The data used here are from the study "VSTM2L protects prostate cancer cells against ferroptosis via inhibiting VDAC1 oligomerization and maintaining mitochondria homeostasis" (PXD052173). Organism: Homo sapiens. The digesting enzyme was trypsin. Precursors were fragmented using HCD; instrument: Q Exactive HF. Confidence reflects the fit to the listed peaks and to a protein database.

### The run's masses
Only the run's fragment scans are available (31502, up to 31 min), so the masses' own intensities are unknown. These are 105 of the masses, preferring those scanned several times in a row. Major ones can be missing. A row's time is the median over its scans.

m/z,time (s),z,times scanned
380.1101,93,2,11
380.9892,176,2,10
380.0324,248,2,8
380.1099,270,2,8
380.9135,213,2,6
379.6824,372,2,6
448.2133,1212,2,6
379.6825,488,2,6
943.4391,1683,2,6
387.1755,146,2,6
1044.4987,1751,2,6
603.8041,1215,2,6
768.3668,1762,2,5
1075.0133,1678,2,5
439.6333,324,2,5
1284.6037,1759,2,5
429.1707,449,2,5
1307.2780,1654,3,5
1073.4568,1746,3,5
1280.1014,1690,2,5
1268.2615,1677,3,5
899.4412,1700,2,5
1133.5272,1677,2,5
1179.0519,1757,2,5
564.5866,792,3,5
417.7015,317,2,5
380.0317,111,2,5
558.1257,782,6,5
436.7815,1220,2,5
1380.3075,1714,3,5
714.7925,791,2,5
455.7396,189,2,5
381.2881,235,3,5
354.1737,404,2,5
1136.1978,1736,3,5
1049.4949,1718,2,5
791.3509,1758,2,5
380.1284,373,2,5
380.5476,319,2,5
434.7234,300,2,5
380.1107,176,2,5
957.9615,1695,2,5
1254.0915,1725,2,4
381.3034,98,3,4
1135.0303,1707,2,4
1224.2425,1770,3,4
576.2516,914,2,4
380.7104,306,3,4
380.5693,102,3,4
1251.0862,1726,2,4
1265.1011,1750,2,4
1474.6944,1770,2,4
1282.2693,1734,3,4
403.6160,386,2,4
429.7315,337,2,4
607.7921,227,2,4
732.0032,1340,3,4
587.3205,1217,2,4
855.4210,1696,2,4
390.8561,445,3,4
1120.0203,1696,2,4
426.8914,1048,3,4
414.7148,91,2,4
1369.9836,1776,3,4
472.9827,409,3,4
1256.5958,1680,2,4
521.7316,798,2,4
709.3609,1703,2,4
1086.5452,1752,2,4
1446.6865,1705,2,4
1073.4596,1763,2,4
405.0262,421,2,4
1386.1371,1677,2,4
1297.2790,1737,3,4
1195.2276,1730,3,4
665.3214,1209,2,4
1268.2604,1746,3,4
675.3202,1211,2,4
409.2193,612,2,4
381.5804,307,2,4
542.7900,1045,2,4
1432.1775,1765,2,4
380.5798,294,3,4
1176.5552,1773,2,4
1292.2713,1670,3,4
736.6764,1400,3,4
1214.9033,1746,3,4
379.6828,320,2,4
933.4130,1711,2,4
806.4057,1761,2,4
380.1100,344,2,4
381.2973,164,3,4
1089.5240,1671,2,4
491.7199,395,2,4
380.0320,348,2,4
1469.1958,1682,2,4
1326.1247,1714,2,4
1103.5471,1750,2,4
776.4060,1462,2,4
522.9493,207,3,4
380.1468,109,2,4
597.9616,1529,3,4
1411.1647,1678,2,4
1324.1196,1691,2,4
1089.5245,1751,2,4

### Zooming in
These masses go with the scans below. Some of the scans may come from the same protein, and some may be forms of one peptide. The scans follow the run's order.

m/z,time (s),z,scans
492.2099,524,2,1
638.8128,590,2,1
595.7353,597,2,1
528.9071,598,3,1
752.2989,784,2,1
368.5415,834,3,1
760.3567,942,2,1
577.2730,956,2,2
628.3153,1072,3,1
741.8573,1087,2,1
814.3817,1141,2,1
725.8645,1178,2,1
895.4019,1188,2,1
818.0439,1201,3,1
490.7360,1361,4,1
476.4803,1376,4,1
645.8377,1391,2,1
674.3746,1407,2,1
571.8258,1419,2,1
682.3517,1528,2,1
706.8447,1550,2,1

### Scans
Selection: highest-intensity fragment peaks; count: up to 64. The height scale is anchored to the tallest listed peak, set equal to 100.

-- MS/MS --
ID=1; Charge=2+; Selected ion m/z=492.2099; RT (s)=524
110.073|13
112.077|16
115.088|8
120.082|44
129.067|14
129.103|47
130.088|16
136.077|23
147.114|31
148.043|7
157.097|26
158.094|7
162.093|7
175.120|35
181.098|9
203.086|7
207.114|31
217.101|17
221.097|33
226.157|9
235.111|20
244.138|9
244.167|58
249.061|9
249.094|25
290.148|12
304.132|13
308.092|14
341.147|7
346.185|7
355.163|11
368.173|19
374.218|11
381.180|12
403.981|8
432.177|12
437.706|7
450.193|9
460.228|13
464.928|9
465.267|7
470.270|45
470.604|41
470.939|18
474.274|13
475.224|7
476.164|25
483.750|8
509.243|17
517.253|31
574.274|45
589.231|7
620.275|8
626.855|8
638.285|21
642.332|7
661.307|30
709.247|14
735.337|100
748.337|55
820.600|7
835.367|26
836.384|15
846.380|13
Peak labels: 147.114: y1 +K | 381.180: y3 +M(+31.99)A | 509.243: y4 +Q | 638.285: y5 +E | 735.337: y6 +P | 368.173: y6^2+ | 836.384: y7 +T | 249.094: b2 +M(+15.99)T | 129.103: y1-H2O | 130.088: y1-NH3 | 620.275: y5-H2O | 221.097: a2 | 355.163: int(PEQ) | 589.231: int(PEQM(+31.99)A)
Matches:
1) M(+15.99)TPEQM(+31.99)AK, fairly confident

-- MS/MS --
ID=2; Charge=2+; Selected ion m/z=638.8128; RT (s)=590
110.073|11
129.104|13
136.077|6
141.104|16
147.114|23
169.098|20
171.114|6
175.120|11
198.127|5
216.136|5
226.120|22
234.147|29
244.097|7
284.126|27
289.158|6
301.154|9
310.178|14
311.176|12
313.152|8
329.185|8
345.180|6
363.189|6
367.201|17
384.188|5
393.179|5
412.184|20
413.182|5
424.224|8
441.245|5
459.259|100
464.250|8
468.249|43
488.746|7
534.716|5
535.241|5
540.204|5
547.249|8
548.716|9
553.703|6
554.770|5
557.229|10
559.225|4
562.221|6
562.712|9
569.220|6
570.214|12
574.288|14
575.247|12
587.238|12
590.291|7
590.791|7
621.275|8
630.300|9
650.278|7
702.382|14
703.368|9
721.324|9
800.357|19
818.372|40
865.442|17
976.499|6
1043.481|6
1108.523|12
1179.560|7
Peak labels: 147.114: y1 +K | 234.147: y2 +S | 459.259: y4 +PQ | 574.288: y5 +D | 702.382: y6 +K | 865.442: y7 +Y | 1108.523: y9 +DQ | 554.770: y9^2+ | 1179.560: y10 +A | 590.291: y10^2+ | 169.098: b2 +PA | 284.126: b3 +D | 412.184: b4 +Q | 575.247: b5 +Y | 818.372: b7 +KD | 1043.481: b9 +PQ | 129.104: y1-H2O | 216.136: y2-H2O | 345.180: y3-NH3 | 441.245: y4-H2O | 424.224: y7-H2O^2+ | 488.746: y8-NH3^2+ | 557.229: b5-H2O | 800.357: b7-H2O | 141.104: a2 | 384.188: a4 | 630.300: parent-NH3^2+ | 198.127: int(PQ-CO) | 226.120: int(PQ) | 313.152: int(PQS) | 136.077: immonium Y | 590.791: y10^2+ 13C
Matches:
1) PADQYKDPQSK, confident

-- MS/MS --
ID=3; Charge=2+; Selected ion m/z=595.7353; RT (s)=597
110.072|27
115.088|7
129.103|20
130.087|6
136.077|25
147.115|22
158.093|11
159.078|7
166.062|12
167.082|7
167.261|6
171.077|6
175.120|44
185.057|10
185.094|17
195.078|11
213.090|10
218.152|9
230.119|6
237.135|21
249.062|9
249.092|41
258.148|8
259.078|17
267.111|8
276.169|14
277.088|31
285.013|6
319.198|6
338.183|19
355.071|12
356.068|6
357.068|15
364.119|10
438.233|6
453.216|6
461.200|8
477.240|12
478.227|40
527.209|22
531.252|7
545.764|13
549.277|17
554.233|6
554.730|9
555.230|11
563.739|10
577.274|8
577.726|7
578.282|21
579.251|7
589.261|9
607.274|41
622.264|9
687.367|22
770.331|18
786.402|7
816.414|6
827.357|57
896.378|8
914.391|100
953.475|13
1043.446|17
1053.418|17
Peak labels: 175.120: y1 +R | 478.227: y4 +SSE | 607.274: y5 +E | 770.331: y6 +Y | 827.357: y7 +G | 914.391: y8 +S | 1043.446: y9 +E | 277.088: b2 +M(+15.99)E | 364.119: b3 +S | 158.093: y1-NH3 | 461.200: y4-NH3 | 589.261: y5-H2O | 896.378: y8-H2O | 213.090: b2-CH4SO | 259.078: b2-H2O | 249.092: a2 | 563.739: parent-CH4SO^2+ | 136.077: immonium Y
Matches:
1) M(+15.99)ESGYESSER, confident

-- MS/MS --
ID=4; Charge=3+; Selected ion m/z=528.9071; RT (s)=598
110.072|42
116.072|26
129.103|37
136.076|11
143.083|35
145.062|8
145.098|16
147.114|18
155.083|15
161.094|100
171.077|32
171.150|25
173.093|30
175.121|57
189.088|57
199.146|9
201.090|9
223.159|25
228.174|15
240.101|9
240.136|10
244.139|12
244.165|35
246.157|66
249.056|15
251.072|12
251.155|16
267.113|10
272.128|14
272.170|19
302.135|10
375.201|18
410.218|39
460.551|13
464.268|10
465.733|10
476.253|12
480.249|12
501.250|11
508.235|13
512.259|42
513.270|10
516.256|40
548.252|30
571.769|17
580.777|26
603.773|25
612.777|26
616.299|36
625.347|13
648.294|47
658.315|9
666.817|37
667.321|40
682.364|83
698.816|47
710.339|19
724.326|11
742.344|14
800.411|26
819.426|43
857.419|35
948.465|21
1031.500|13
Peak labels: 175.121: y1 +R | 246.157: y2 +A | 375.201: y3 +E | 512.259: y4 +H | 625.347: y5 +L | 682.364: y6 +G | 819.426: y7 +H | 410.218: y7^2+ | 948.465: y8 +E | 548.252: y9^2+ +M(+15.99) | 612.777: y10^2+ +E | 648.294: y11^2+ +A | 698.816: y12^2+ +T | 742.344: y13^2+ +S | 189.088: b2 +TS | 465.733: y8-H2O^2+ | 1031.500: y9-CH4SO | 516.256: y9-CH4SO^2+ | 580.777: y10-CH4SO^2+ | 603.773: y10-H2O^2+ | 616.299: y11-CH4SO^2+ | 666.817: y12-CH4SO^2+ | 710.339: y13-CH4SO^2+ | 171.077: b2-H2O | 272.128: b3-H2O | 161.094: a2 | 145.098: int(TA-CO) | 155.083: int(TA-H2O) | 173.093: int(TA) | 302.135: int(TAE) | 110.072: immonium H | 667.321: y12-CH4SO^2+ 13C
Matches:
1) TSTAEM(+15.99)EHGLHEAR, confident

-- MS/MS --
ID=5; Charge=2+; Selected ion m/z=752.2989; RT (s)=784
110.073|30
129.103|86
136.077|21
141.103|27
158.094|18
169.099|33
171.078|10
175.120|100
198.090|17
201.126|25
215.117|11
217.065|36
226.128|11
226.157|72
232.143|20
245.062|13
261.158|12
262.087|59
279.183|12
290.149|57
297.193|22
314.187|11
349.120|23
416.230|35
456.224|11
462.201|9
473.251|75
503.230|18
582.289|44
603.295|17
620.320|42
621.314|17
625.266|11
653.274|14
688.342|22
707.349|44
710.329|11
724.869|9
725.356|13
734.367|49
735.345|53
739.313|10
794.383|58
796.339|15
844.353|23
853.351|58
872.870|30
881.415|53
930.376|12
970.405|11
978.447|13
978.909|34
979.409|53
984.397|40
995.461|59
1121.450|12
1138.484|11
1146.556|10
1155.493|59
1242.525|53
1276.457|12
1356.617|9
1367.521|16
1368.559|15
Peak labels: 175.120: y1 +R | 232.143: y2 +G | 416.230: y4 +PS | 473.251: y5 +G | 620.320: y6 +F | 707.349: y7 +S | 794.383: y8 +S | 881.415: y9 +S | 995.461: y10 +N | 1155.493: y11 +C(+57.02) | 1242.525: y12 +S | 262.087: b2 +M(+15.99)N | 349.120: b3 +S | 158.094: y1-NH3 | 215.117: y2-NH3 | 456.224: y5-NH3 | 603.295: y6-NH3 | 198.090: b2-CH4SO | 245.062: b2-NH3
Matches:
1) M(+15.99)NSC(+57.02)NSSSFGPSGR, confident

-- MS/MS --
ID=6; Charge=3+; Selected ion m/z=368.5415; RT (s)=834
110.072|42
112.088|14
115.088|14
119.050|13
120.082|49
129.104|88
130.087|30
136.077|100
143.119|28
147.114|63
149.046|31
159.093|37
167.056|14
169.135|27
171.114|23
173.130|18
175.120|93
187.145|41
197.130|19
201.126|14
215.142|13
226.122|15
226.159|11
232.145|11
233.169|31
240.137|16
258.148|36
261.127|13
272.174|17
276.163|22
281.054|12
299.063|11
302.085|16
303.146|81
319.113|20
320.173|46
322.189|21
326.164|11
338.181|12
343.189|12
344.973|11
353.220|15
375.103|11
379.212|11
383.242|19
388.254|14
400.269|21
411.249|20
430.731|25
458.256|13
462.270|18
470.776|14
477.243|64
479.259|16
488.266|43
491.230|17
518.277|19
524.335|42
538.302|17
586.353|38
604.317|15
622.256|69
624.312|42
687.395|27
Peak labels: 147.114: y1 +K | 400.269: y3 +RP | 586.353: y4 +W | 687.395: y5 +T | 470.776: y7^2+ +RP | 320.173: b2 +YR | 518.277: b4 +PT | 430.731: b6^2+ +WR | 479.259: b7^2+ +P | 129.104: y1-H2O | 130.087: y1-NH3 | 383.242: y3-NH3 | 462.270: y7-NH3^2+ | 303.146: b2-NH3 | 112.088: immonium R-NH3 | 136.077: immonium Y | 159.093: immonium W
Matches:
1) YRPTWRPK, confident

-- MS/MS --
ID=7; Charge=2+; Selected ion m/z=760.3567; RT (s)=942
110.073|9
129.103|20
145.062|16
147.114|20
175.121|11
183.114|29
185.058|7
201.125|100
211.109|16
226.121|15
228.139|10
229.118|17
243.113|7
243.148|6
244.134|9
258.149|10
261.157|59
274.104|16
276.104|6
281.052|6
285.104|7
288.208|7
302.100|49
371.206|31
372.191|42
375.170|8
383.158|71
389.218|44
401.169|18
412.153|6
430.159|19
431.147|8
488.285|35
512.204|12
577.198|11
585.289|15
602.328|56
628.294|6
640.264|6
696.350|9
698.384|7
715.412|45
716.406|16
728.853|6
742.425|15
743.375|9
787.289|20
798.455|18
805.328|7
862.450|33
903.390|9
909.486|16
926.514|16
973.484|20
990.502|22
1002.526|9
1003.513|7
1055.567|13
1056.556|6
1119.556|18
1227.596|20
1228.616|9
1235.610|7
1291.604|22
Peak labels: 147.114: y1 +K | 261.157: y2 +N | 389.218: y3 +Q | 488.285: y4 +V | 602.328: y5 +N | 715.412: y6 +L | 862.450: y7 +M(+15.99) | 990.502: y8 +Q | 1119.556: y9 +E | 1291.604: y10 +D(+57.02) | 229.118: b2 +EV | 401.169: b3 +D(+57.02) | 129.103: y1-H2O | 243.148: y2-H2O | 244.134: y2-NH3 | 371.206: y3-H2O | 372.191: y3-NH3 | 698.384: y6-NH3 | 798.455: y7-CH4SO | 926.514: y8-CH4SO | 973.484: y8-NH3 | 1227.596: y10-CH4SO | 211.109: b2-H2O | 383.158: b3-H2O | 512.204: b4-H2O | 640.264: b5-H2O | 787.289: b6-H2O | 201.125: a2 | 274.104: int(D(+57.02)E-CO) | 276.104: int(QM(+15.99)) | 302.100: int(D(+57.02)E) | 375.170: int(M(+15.99)LN) | 430.159: int(D(+57.02)EQ) | 577.198: int(D(+57.02)EQM(+15.99))
Matches:
1) EVD(+57.02)EQM(+15.99)LNVQNK, fairly confident

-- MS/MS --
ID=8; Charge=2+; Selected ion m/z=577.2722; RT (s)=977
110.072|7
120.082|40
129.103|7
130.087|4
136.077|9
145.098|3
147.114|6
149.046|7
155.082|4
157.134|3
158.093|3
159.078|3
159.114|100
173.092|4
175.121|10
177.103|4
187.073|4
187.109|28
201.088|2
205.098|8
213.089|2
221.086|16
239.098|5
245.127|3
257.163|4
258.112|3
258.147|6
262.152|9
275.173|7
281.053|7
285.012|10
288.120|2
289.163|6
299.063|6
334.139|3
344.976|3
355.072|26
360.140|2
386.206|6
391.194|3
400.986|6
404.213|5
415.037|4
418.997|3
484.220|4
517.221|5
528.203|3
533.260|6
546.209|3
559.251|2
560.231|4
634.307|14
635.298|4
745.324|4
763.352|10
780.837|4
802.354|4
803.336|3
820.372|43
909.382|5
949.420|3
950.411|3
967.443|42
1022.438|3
Peak labels: 147.114: y1 +K | 275.173: y2 +Q | 404.213: y3 +E | 533.260: y4 +E | 634.307: y5 +T | 763.352: y6 +E | 820.372: y7 +G | 967.443: y8 +F | 484.220: y8^2+ | 187.109: b2 +SV | 129.103: y1-H2O | 130.087: y1-NH3 | 257.163: y2-H2O | 258.147: y2-NH3 | 386.206: y3-H2O | 802.354: y7-H2O | 950.411: y8-NH3 | 159.114: a2 | 159.078: int(GE-CO) | 177.103: int(FG-CO) | 187.073: int(GE) | 205.098: int(FG) | 258.112: int(EQ) | 288.120: int(GET) | 334.139: int(FGE) | 360.140: int(ETE) | 120.082: immonium F
Matches:
1) SVFGETEEQK, confident

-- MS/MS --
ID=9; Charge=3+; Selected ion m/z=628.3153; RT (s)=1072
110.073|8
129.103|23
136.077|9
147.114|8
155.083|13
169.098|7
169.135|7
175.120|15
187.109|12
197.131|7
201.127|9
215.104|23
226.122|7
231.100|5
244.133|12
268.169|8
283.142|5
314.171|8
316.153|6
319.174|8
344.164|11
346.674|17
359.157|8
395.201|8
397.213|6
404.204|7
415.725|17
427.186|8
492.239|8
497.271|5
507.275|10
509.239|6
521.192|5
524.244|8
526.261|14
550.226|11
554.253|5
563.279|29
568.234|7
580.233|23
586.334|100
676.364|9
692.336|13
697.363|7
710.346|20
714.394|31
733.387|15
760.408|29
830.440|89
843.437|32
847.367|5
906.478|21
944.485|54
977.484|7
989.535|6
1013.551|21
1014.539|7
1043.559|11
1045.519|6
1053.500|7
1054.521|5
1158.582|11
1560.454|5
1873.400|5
Peak labels: 175.120: y1 +R | 492.239: y4 +TSE | 563.279: y5 +A | 676.364: y6 +I | 733.387: y7 +G | 830.440: y8 +P | 415.725: y8^2+ | 977.484: y9 +M(+15.99) | 244.133: b2 +KD | 526.261: b5 +PAN | 710.346: b7 +PS | 404.204: b8^2+ +P | 906.478: b9 +V | 1053.500: b10 +M(+15.99) | 226.122: b2-H2O | 509.239: b5-NH3 | 692.336: b7-H2O | 346.674: b7-H2O^2+ | 395.201: b8-H2O^2+ | 283.142: int(PAN) | 344.164: int(PVM(+15.99))
Matches:
1) KDPANPSPVM(+15.99)PGIATSER, confident

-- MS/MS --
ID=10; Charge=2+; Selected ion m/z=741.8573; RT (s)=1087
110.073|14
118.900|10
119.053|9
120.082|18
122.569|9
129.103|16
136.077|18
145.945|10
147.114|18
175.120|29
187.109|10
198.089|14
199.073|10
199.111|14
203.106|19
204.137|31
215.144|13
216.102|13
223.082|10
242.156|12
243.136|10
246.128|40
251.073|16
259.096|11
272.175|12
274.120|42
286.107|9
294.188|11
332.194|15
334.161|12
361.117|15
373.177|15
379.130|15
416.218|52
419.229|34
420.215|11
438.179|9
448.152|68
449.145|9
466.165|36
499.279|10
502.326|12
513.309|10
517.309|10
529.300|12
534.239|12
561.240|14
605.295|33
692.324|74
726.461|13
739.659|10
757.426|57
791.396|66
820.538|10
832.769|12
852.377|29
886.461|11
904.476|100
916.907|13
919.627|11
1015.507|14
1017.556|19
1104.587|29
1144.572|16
Peak labels: 147.114: y1 +K | 204.137: y2 +G | 332.194: y4 +GA | 419.229: y5 +S | 605.295: y7 +GE | 904.476: y10 +IVS | 1017.556: y11 +I | 1104.587: y12 +S | 251.073: b2 +M(+31.99)S | 379.130: b3 +Q | 466.165: b4 +S | 692.324: b6 +II | 791.396: b7 +V | 129.103: y1-H2O | 187.109: y2-NH3 | 886.461: y10-H2O | 361.117: b3-H2O | 448.152: b4-H2O | 561.240: b5-H2O | 416.218: int(SQSI)
Matches:
1) M(+31.99)SQSIIVSGESGAGK, fairly confident

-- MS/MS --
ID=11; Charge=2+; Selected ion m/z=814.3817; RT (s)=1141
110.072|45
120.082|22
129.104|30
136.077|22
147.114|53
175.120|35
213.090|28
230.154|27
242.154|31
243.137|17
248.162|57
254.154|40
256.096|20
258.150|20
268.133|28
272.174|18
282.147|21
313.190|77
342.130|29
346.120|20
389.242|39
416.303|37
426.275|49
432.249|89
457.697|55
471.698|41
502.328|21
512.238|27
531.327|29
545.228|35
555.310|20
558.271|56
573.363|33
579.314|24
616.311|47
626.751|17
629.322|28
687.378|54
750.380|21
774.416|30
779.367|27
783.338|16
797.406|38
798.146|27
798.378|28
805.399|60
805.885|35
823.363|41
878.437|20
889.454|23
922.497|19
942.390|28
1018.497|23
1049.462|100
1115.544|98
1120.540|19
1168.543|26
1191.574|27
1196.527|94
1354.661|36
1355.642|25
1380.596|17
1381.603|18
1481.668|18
Peak labels: 147.114: y1 +K | 248.162: y2 +T | 432.249: y4 +PS | 579.314: y5 +F | 805.399: y7 +PE | 1354.661: y11 | 823.363: b7 | 1049.462: b9 +PE | 1196.527: b10 +F | 1380.596: b12 +PS | 1481.668: b13 +T | 129.104: y1-H2O | 230.154: y2-H2O | 256.096: b3-H2O | 805.885: parent-NH3^2+ | 120.082: immonium F | 136.077: immonium Y | 1381.603: b12 13C
Matches:
1) GSEETYRPEFPSTK, fairly confident

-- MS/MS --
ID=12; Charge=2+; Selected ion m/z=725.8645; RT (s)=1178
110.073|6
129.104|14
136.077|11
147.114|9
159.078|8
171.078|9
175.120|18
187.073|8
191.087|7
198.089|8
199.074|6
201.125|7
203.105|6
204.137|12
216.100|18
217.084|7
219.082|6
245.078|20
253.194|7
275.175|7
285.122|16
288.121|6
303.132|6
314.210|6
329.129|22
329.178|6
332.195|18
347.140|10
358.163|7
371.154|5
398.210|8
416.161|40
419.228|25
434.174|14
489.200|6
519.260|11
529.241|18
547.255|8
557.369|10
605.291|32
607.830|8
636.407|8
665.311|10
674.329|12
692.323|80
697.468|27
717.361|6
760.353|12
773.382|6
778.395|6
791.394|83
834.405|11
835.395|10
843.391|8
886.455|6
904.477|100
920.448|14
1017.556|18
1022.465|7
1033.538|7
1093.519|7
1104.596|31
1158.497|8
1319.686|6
Relative to scan 10, the neutral mass is about 31.99 Da lighter. Recurring here: that scan's y1, y2, y4, y5, y7, y10, y11 and y12. Shifted by that mass: that scan's b2 to 219.082, b3 to 347.140, b4 to 434.174.
Peak labels: 147.114: y1 +K | 204.137: y2 +G | 275.175: y3 +A | 332.195: y4 +G | 419.228: y5 +S | 605.291: y7 +GE | 692.323: y8 +S | 791.394: y9 +V | 904.477: y10 +I | 1017.556: y11 +I | 1104.596: y12 +S | 1319.686: y14 +SQ | 219.082: b2 +MS | 347.140: b3 +Q | 434.174: b4 +S | 547.255: b5 +I | 129.104: y1-H2O | 773.382: y9-H2O | 886.455: y10-H2O | 607.830: y13-H2O^2+ | 329.129: b3-H2O | 416.161: b4-H2O | 529.241: b5-H2O | 191.087: a2 | 519.260: a5 | 717.361: parent-NH3^2+ | 159.078: int(GE-CO) | 187.073: int(GE) | 198.089: int(SQ-H2O) | 199.074: int(ES-H2O) | 201.125: int(SI) | 216.100: int(SQ) | 217.084: int(ES) | 285.122: int(SQS-H2O) | 303.132: int(SQS) | 314.210: int(SII)
Matches:
1) MSQSIIVSGESGAGK, confident

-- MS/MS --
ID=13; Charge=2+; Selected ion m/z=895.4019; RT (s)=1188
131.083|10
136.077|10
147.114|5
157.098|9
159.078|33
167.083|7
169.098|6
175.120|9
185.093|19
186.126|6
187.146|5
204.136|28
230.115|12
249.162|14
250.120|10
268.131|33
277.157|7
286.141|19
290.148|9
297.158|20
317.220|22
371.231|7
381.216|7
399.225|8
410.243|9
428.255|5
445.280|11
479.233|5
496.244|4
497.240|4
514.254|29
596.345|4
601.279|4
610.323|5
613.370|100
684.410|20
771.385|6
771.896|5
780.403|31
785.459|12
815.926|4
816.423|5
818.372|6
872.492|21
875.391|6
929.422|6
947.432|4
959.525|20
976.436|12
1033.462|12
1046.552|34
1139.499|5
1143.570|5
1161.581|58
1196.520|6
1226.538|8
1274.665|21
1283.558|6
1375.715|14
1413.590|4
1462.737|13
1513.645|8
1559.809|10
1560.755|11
Peak labels: 175.120: y1 +R | 290.148: y2 +D | 818.372: y6 | 875.391: y7 +G | 976.436: y8 +T | 1033.462: y9 +G | 1196.520: y10 +Y | 1283.558: y11 +S | 1513.645: y13 +TE | 277.157: b2 +YL | 249.162: a2 | 136.077: immonium Y
Matches:
1) YLTESYGTGQDID(+57.02)DR, doubtful
2) YLTESYGTGQD(+57.02)IDDR, doubtful

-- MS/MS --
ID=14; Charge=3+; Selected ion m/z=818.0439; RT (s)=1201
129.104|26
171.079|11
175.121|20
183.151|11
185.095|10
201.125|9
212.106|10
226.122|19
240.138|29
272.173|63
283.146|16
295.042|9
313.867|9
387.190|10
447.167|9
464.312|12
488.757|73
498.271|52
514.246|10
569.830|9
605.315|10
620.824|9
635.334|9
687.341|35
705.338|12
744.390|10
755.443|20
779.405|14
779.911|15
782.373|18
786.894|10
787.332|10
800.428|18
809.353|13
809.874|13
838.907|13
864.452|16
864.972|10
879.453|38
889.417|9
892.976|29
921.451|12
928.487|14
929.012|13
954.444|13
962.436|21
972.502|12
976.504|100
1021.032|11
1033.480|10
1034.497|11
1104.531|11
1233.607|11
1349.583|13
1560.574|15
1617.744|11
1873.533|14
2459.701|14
Peak labels: 175.121: y1 +R | 272.173: y2 +P | 498.271: y4 +PE | 635.334: y5 +H | 879.453: y7 +PF | 976.504: y8 +P | 488.757: y8^2+ | 1233.607: y10 +EQ | 782.373: y14^2+ | 838.907: y15^2+ +L | 954.444: y17^2+ +C(+57.02)A | 387.190: b3 +EKE | 889.417: b8 | 1033.480: b10 +SG | 240.138: b2-H2O | 185.095: b3-H2O^2+ | 201.125: int(LS) | 226.122: int(QP) | 705.338: int(PPFHPE)
Matches:
1) EKESAC(+57.02)ALSGADEQPPFHPEPR, confident

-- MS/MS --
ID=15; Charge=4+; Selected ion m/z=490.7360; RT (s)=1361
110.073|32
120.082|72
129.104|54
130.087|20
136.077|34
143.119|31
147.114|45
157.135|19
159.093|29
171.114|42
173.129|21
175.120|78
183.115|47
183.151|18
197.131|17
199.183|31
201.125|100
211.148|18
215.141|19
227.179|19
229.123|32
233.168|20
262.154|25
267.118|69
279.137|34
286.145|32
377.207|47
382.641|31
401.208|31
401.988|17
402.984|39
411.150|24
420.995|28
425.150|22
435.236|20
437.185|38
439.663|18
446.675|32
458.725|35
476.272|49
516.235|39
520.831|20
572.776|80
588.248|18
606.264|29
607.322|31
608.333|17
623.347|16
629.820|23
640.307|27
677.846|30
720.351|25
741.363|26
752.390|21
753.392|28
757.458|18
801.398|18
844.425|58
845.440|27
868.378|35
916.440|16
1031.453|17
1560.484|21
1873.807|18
Peak labels: 175.120: y1 +R | 607.322: y5 | 801.398: y6 +H(+57.02) | 401.208: y6^2+ | 916.440: y7 +D | 458.725: y7^2+ | 1031.453: y8 +D | 516.235: y8^2+ | 572.776: y9^2+ +L | 677.846: y11^2+ +PL | 606.264: b6 | 588.248: b6-H2O | 110.073: immonium H | 120.082: immonium F
Matches:
1) AGSM(+15.99)KDPLLDDH(+57.02)GDFIR, doubtful
2) AGSM(+15.99)KDPLLDDHGD(+57.02)FIR, doubtful

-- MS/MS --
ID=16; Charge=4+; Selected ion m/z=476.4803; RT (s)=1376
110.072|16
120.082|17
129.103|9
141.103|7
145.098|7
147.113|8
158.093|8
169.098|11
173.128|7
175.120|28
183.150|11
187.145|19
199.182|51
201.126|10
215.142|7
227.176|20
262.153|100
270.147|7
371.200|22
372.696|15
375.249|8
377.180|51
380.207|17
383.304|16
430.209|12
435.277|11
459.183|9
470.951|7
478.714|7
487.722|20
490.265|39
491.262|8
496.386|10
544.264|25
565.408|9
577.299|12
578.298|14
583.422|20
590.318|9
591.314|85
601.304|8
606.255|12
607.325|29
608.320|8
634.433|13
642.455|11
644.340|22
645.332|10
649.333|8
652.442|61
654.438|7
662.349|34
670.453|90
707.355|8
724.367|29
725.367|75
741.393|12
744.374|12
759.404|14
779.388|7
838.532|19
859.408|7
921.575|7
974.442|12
Peak labels: 175.120: y1 +R | 435.277: y3 +FI | 607.325: y5 +GD | 744.374: y6 +H | 372.696: y6^2+ | 859.408: y7 +D | 430.209: y7^2+ | 974.442: y8 +D | 487.722: y8^2+ | 544.264: y9^2+ +L | 649.333: y11^2+ +PL | 606.255: b6 | 158.093: y1-NH3 | 478.714: y8-H2O^2+ | 110.072: immonium H | 120.082: immonium F
Matches:
1) AGSM(+15.99)KDPLLDDHGDFIR, confident

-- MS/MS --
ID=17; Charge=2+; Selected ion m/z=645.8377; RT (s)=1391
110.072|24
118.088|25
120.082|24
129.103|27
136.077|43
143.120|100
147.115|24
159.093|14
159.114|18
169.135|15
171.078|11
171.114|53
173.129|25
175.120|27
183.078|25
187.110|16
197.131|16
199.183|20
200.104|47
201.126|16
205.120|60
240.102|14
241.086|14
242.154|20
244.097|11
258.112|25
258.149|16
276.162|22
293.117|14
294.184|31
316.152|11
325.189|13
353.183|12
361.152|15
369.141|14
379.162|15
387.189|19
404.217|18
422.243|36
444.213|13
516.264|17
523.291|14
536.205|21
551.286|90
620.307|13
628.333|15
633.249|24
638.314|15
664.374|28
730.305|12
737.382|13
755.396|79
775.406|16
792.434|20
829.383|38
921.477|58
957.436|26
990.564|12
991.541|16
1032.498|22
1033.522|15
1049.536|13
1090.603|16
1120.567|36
Peak labels: 147.115: y1 +K | 276.162: y2 +E | 404.217: y3 +Q | 551.286: y4 +F | 664.374: y5 +L | 792.434: y6 +Q | 921.477: y7 +E | 1049.536: y8 +Q | 1120.567: y9 +A | 171.114: b2 +GI | 242.154: b3 +A | 129.103: y1-H2O | 258.149: y2-H2O | 387.189: y3-NH3 | 775.406: y6-NH3 | 1032.498: y8-NH3 | 516.264: y8-H2O^2+ | 353.183: b4-NH3 | 143.120: a2 | 120.082: immonium F
Matches:
1) GIAQEQLFQEK, confident
Likely also present: ADGYEPPVQESV [z=2] - 118.088: y1 | 205.120: y2 | 244.097: b3 | 536.205: b5 | 755.396: y7 | 829.383: b8 | 957.436: b9

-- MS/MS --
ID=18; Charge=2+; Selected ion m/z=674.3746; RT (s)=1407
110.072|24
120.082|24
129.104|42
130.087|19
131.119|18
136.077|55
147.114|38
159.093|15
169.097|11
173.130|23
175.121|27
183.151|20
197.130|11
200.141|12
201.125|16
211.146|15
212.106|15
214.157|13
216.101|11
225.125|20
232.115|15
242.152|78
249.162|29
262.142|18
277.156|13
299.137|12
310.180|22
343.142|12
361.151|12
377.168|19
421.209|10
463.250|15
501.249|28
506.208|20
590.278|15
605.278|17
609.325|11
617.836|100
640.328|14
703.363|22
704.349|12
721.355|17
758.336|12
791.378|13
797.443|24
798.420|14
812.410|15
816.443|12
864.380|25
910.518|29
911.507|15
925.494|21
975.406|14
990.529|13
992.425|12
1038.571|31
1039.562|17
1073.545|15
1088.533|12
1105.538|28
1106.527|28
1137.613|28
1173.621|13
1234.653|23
Peak labels: 147.114: y1 +K | 310.180: y2 +Y | 721.355: y6 | 990.529: y8 +IR | 1137.613: y9 +F | 1234.653: y10 +P | 617.836: y10^2+ | 211.146: b2 +IP | 910.518: b8 | 1038.571: b9 +Q | 129.104: y1-H2O | 130.087: y1-NH3 | 421.209: y3-NH3 | 609.325: y10-NH3^2+ | 183.151: a2 | 120.082: immonium F | 136.077: immonium Y
Matches:
1) IPFIRPADQYK, confident

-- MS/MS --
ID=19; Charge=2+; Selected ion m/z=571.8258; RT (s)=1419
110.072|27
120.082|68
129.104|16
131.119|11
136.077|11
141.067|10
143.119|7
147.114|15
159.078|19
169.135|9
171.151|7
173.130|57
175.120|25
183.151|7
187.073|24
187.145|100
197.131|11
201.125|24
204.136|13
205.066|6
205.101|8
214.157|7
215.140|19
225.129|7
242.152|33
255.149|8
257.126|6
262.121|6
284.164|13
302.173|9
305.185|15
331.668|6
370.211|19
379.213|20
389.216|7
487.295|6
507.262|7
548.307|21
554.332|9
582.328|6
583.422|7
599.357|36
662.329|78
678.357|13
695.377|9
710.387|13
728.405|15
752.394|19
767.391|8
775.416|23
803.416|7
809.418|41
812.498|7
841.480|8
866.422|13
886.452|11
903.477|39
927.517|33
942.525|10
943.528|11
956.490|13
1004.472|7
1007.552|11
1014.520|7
Peak labels: 147.114: y1 +K | 389.216: y3 +NQ | 599.357: y5 +PL | 728.405: y6 +E | 841.480: y7 +I | 942.525: y8 +T | 201.125: b2 +SL | 302.173: b3 +T | 129.104: y1-H2O | 582.328: y5-NH3 | 710.387: y6-H2O | 284.164: b3-H2O | 173.130: a2 | 943.528: y8 13C
Matches:
1) SLTIEPLNQK, confident

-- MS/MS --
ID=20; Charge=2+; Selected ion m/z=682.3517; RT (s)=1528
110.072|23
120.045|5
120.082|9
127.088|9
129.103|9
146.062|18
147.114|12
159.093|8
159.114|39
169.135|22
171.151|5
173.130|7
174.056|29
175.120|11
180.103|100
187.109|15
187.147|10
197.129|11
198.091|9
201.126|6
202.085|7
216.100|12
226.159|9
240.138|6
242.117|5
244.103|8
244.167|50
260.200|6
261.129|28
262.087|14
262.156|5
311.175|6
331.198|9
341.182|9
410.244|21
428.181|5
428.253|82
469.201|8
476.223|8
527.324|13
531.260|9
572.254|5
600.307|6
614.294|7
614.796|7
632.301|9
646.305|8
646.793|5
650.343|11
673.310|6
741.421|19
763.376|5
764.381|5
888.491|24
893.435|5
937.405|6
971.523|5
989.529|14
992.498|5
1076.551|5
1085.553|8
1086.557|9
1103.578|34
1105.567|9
Peak labels: 147.114: y1 +K | 244.167: y2 +P | 331.198: y3 +S | 428.253: y4 +P | 527.324: y5 +V | 741.421: y7 +S(+27.99)V | 888.491: y8 +F | 989.529: y9 +T | 1103.578: y10 +N | 261.129: b2 +IM(+15.99) | 476.223: b4 +NT | 129.103: y1-H2O | 226.159: y2-H2O | 410.244: y4-H2O | 971.523: y9-H2O | 1085.553: y10-H2O | 1086.557: y10-NH3 | 197.129: b2-CH4SO | 311.175: b3-CH4SO | 120.082: immonium F
Matches:
1) IM(+15.99)NTFS(+27.99)VVPSPK, fairly confident

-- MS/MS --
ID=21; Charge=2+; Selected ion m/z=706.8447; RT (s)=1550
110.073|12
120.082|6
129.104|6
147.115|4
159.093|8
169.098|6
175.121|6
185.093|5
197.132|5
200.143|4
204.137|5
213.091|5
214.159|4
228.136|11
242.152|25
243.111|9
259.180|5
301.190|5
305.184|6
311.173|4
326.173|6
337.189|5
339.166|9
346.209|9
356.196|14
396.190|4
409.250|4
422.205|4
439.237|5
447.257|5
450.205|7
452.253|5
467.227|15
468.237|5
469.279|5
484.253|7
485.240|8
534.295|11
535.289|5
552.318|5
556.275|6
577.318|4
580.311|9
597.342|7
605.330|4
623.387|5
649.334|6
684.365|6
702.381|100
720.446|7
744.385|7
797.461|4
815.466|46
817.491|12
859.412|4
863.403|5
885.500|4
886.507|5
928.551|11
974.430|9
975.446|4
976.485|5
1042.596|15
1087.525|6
Against scan 16, the neutral mass is about 490.22 Da lighter. Recurring here: that scan's y1, y6, y7, y8 and y11^2+.
Peak labels: 175.121: y1 +R | 744.385: y6 | 859.412: y7 +D | 974.430: y8 +D | 1087.525: y9 +L | 649.334: y11^2+ +PL | 213.091: b2 +DP | 326.173: b3 +L | 863.403: b8 | 185.093: a2 | 110.073: immonium H | 120.082: immonium F
Matches:
1) DPLLDDHGDFIR, fairly confident
Likely also present: GALQNIIPASTGAAK [z=2] - 147.115: y1 | 242.152: b3 | 346.209: y4 | 447.257: y5 | 484.253: b5 | 534.295: y6 | 597.342: b6 | 605.330: y7 | 702.381: y8 | 815.466: y9 | 928.551: y10 | 1042.596: y11

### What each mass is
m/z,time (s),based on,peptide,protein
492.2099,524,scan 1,M(+15.99)TPEQM(+31.99)AK,MYO6
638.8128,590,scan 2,PADQYKDPQSK,MYO6
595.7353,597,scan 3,M(+15.99)ESGYESSER,USP54
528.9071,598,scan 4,TSTAEM(+15.99)EHGLHEAR,USP54
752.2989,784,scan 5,M(+15.99)NSC(+57.02)NSSSFGPSGR,HOXB6
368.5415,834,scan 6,YRPTWRPK,USP54
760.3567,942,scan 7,EVD(+57.02)EQM(+15.99)LNVQNK,TUBB4B (or a close relative)
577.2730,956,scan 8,SVFGETEEQK,HOXB6
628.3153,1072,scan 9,KDPANPSPVM(+15.99)PGIATSER,USP54
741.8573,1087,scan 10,M(+31.99)SQSIIVSGESGAGK,MYO6
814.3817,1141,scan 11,GSEETYRPEFPSTK,USP54
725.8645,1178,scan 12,MSQSIIVSGESGAGK,MYO6
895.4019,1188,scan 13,YLTESYGTGQDID(+57.02)DR (only a guess),"MYO6, if the peptide is right"
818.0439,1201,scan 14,EKESAC(+57.02)ALSGADEQPPFHPEPR,HOXB6
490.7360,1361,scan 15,AGSM(+15.99)KDPLLDDH(+57.02)GDFIR (only a guess),"MYO6, if the peptide is right"
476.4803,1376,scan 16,AGSM(+15.99)KDPLLDDHGDFIR,MYO6
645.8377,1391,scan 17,GIAQEQLFQEK,USP54
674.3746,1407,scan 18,IPFIRPADQYK,MYO6
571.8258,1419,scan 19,SLTIEPLNQK,MYO6
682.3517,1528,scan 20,IM(+15.99)NTFS(+27.99)VVPSPK,TUBB4B (or a close relative)
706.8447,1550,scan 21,DPLLDDHGDFIR,MYO6

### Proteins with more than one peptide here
- Scans 1, 2, 10, 12, 16, 18, 19 and 21: 7 peptides of Unconventional myosin-VI (MYO6, Q9UM54). These scans cover residues 28-37, 143-157, 303-319, 1053-1060 and 1182-1197 of its 1294 residues. Scans 13 and 15 may belong here too.
- Scans 3, 4, 6, 9, 11 and 17: 6 peptides of Ubiquitin carboxyl-terminal hydrolase 54 (USP54, Q70EL1). These scans cover residues 572-579, 658-667, 1019-1047, 1113-1126 and 1371-1384 of its 1684 residues.
- Scans 5, 8 and 14: 3 peptides of Homeobox protein Hox-B6 (HOXB6, P17509). These scans cover residues 83-104, 113-122 and 134-147 of its 224 residues.
- Scans 7 and 20: 2 peptides of Tubulin beta-4B chain (TUBB4B, P68371). These scans cover residues 163-174 and 325-336 of its 445 residues. Each could also come from a close relative.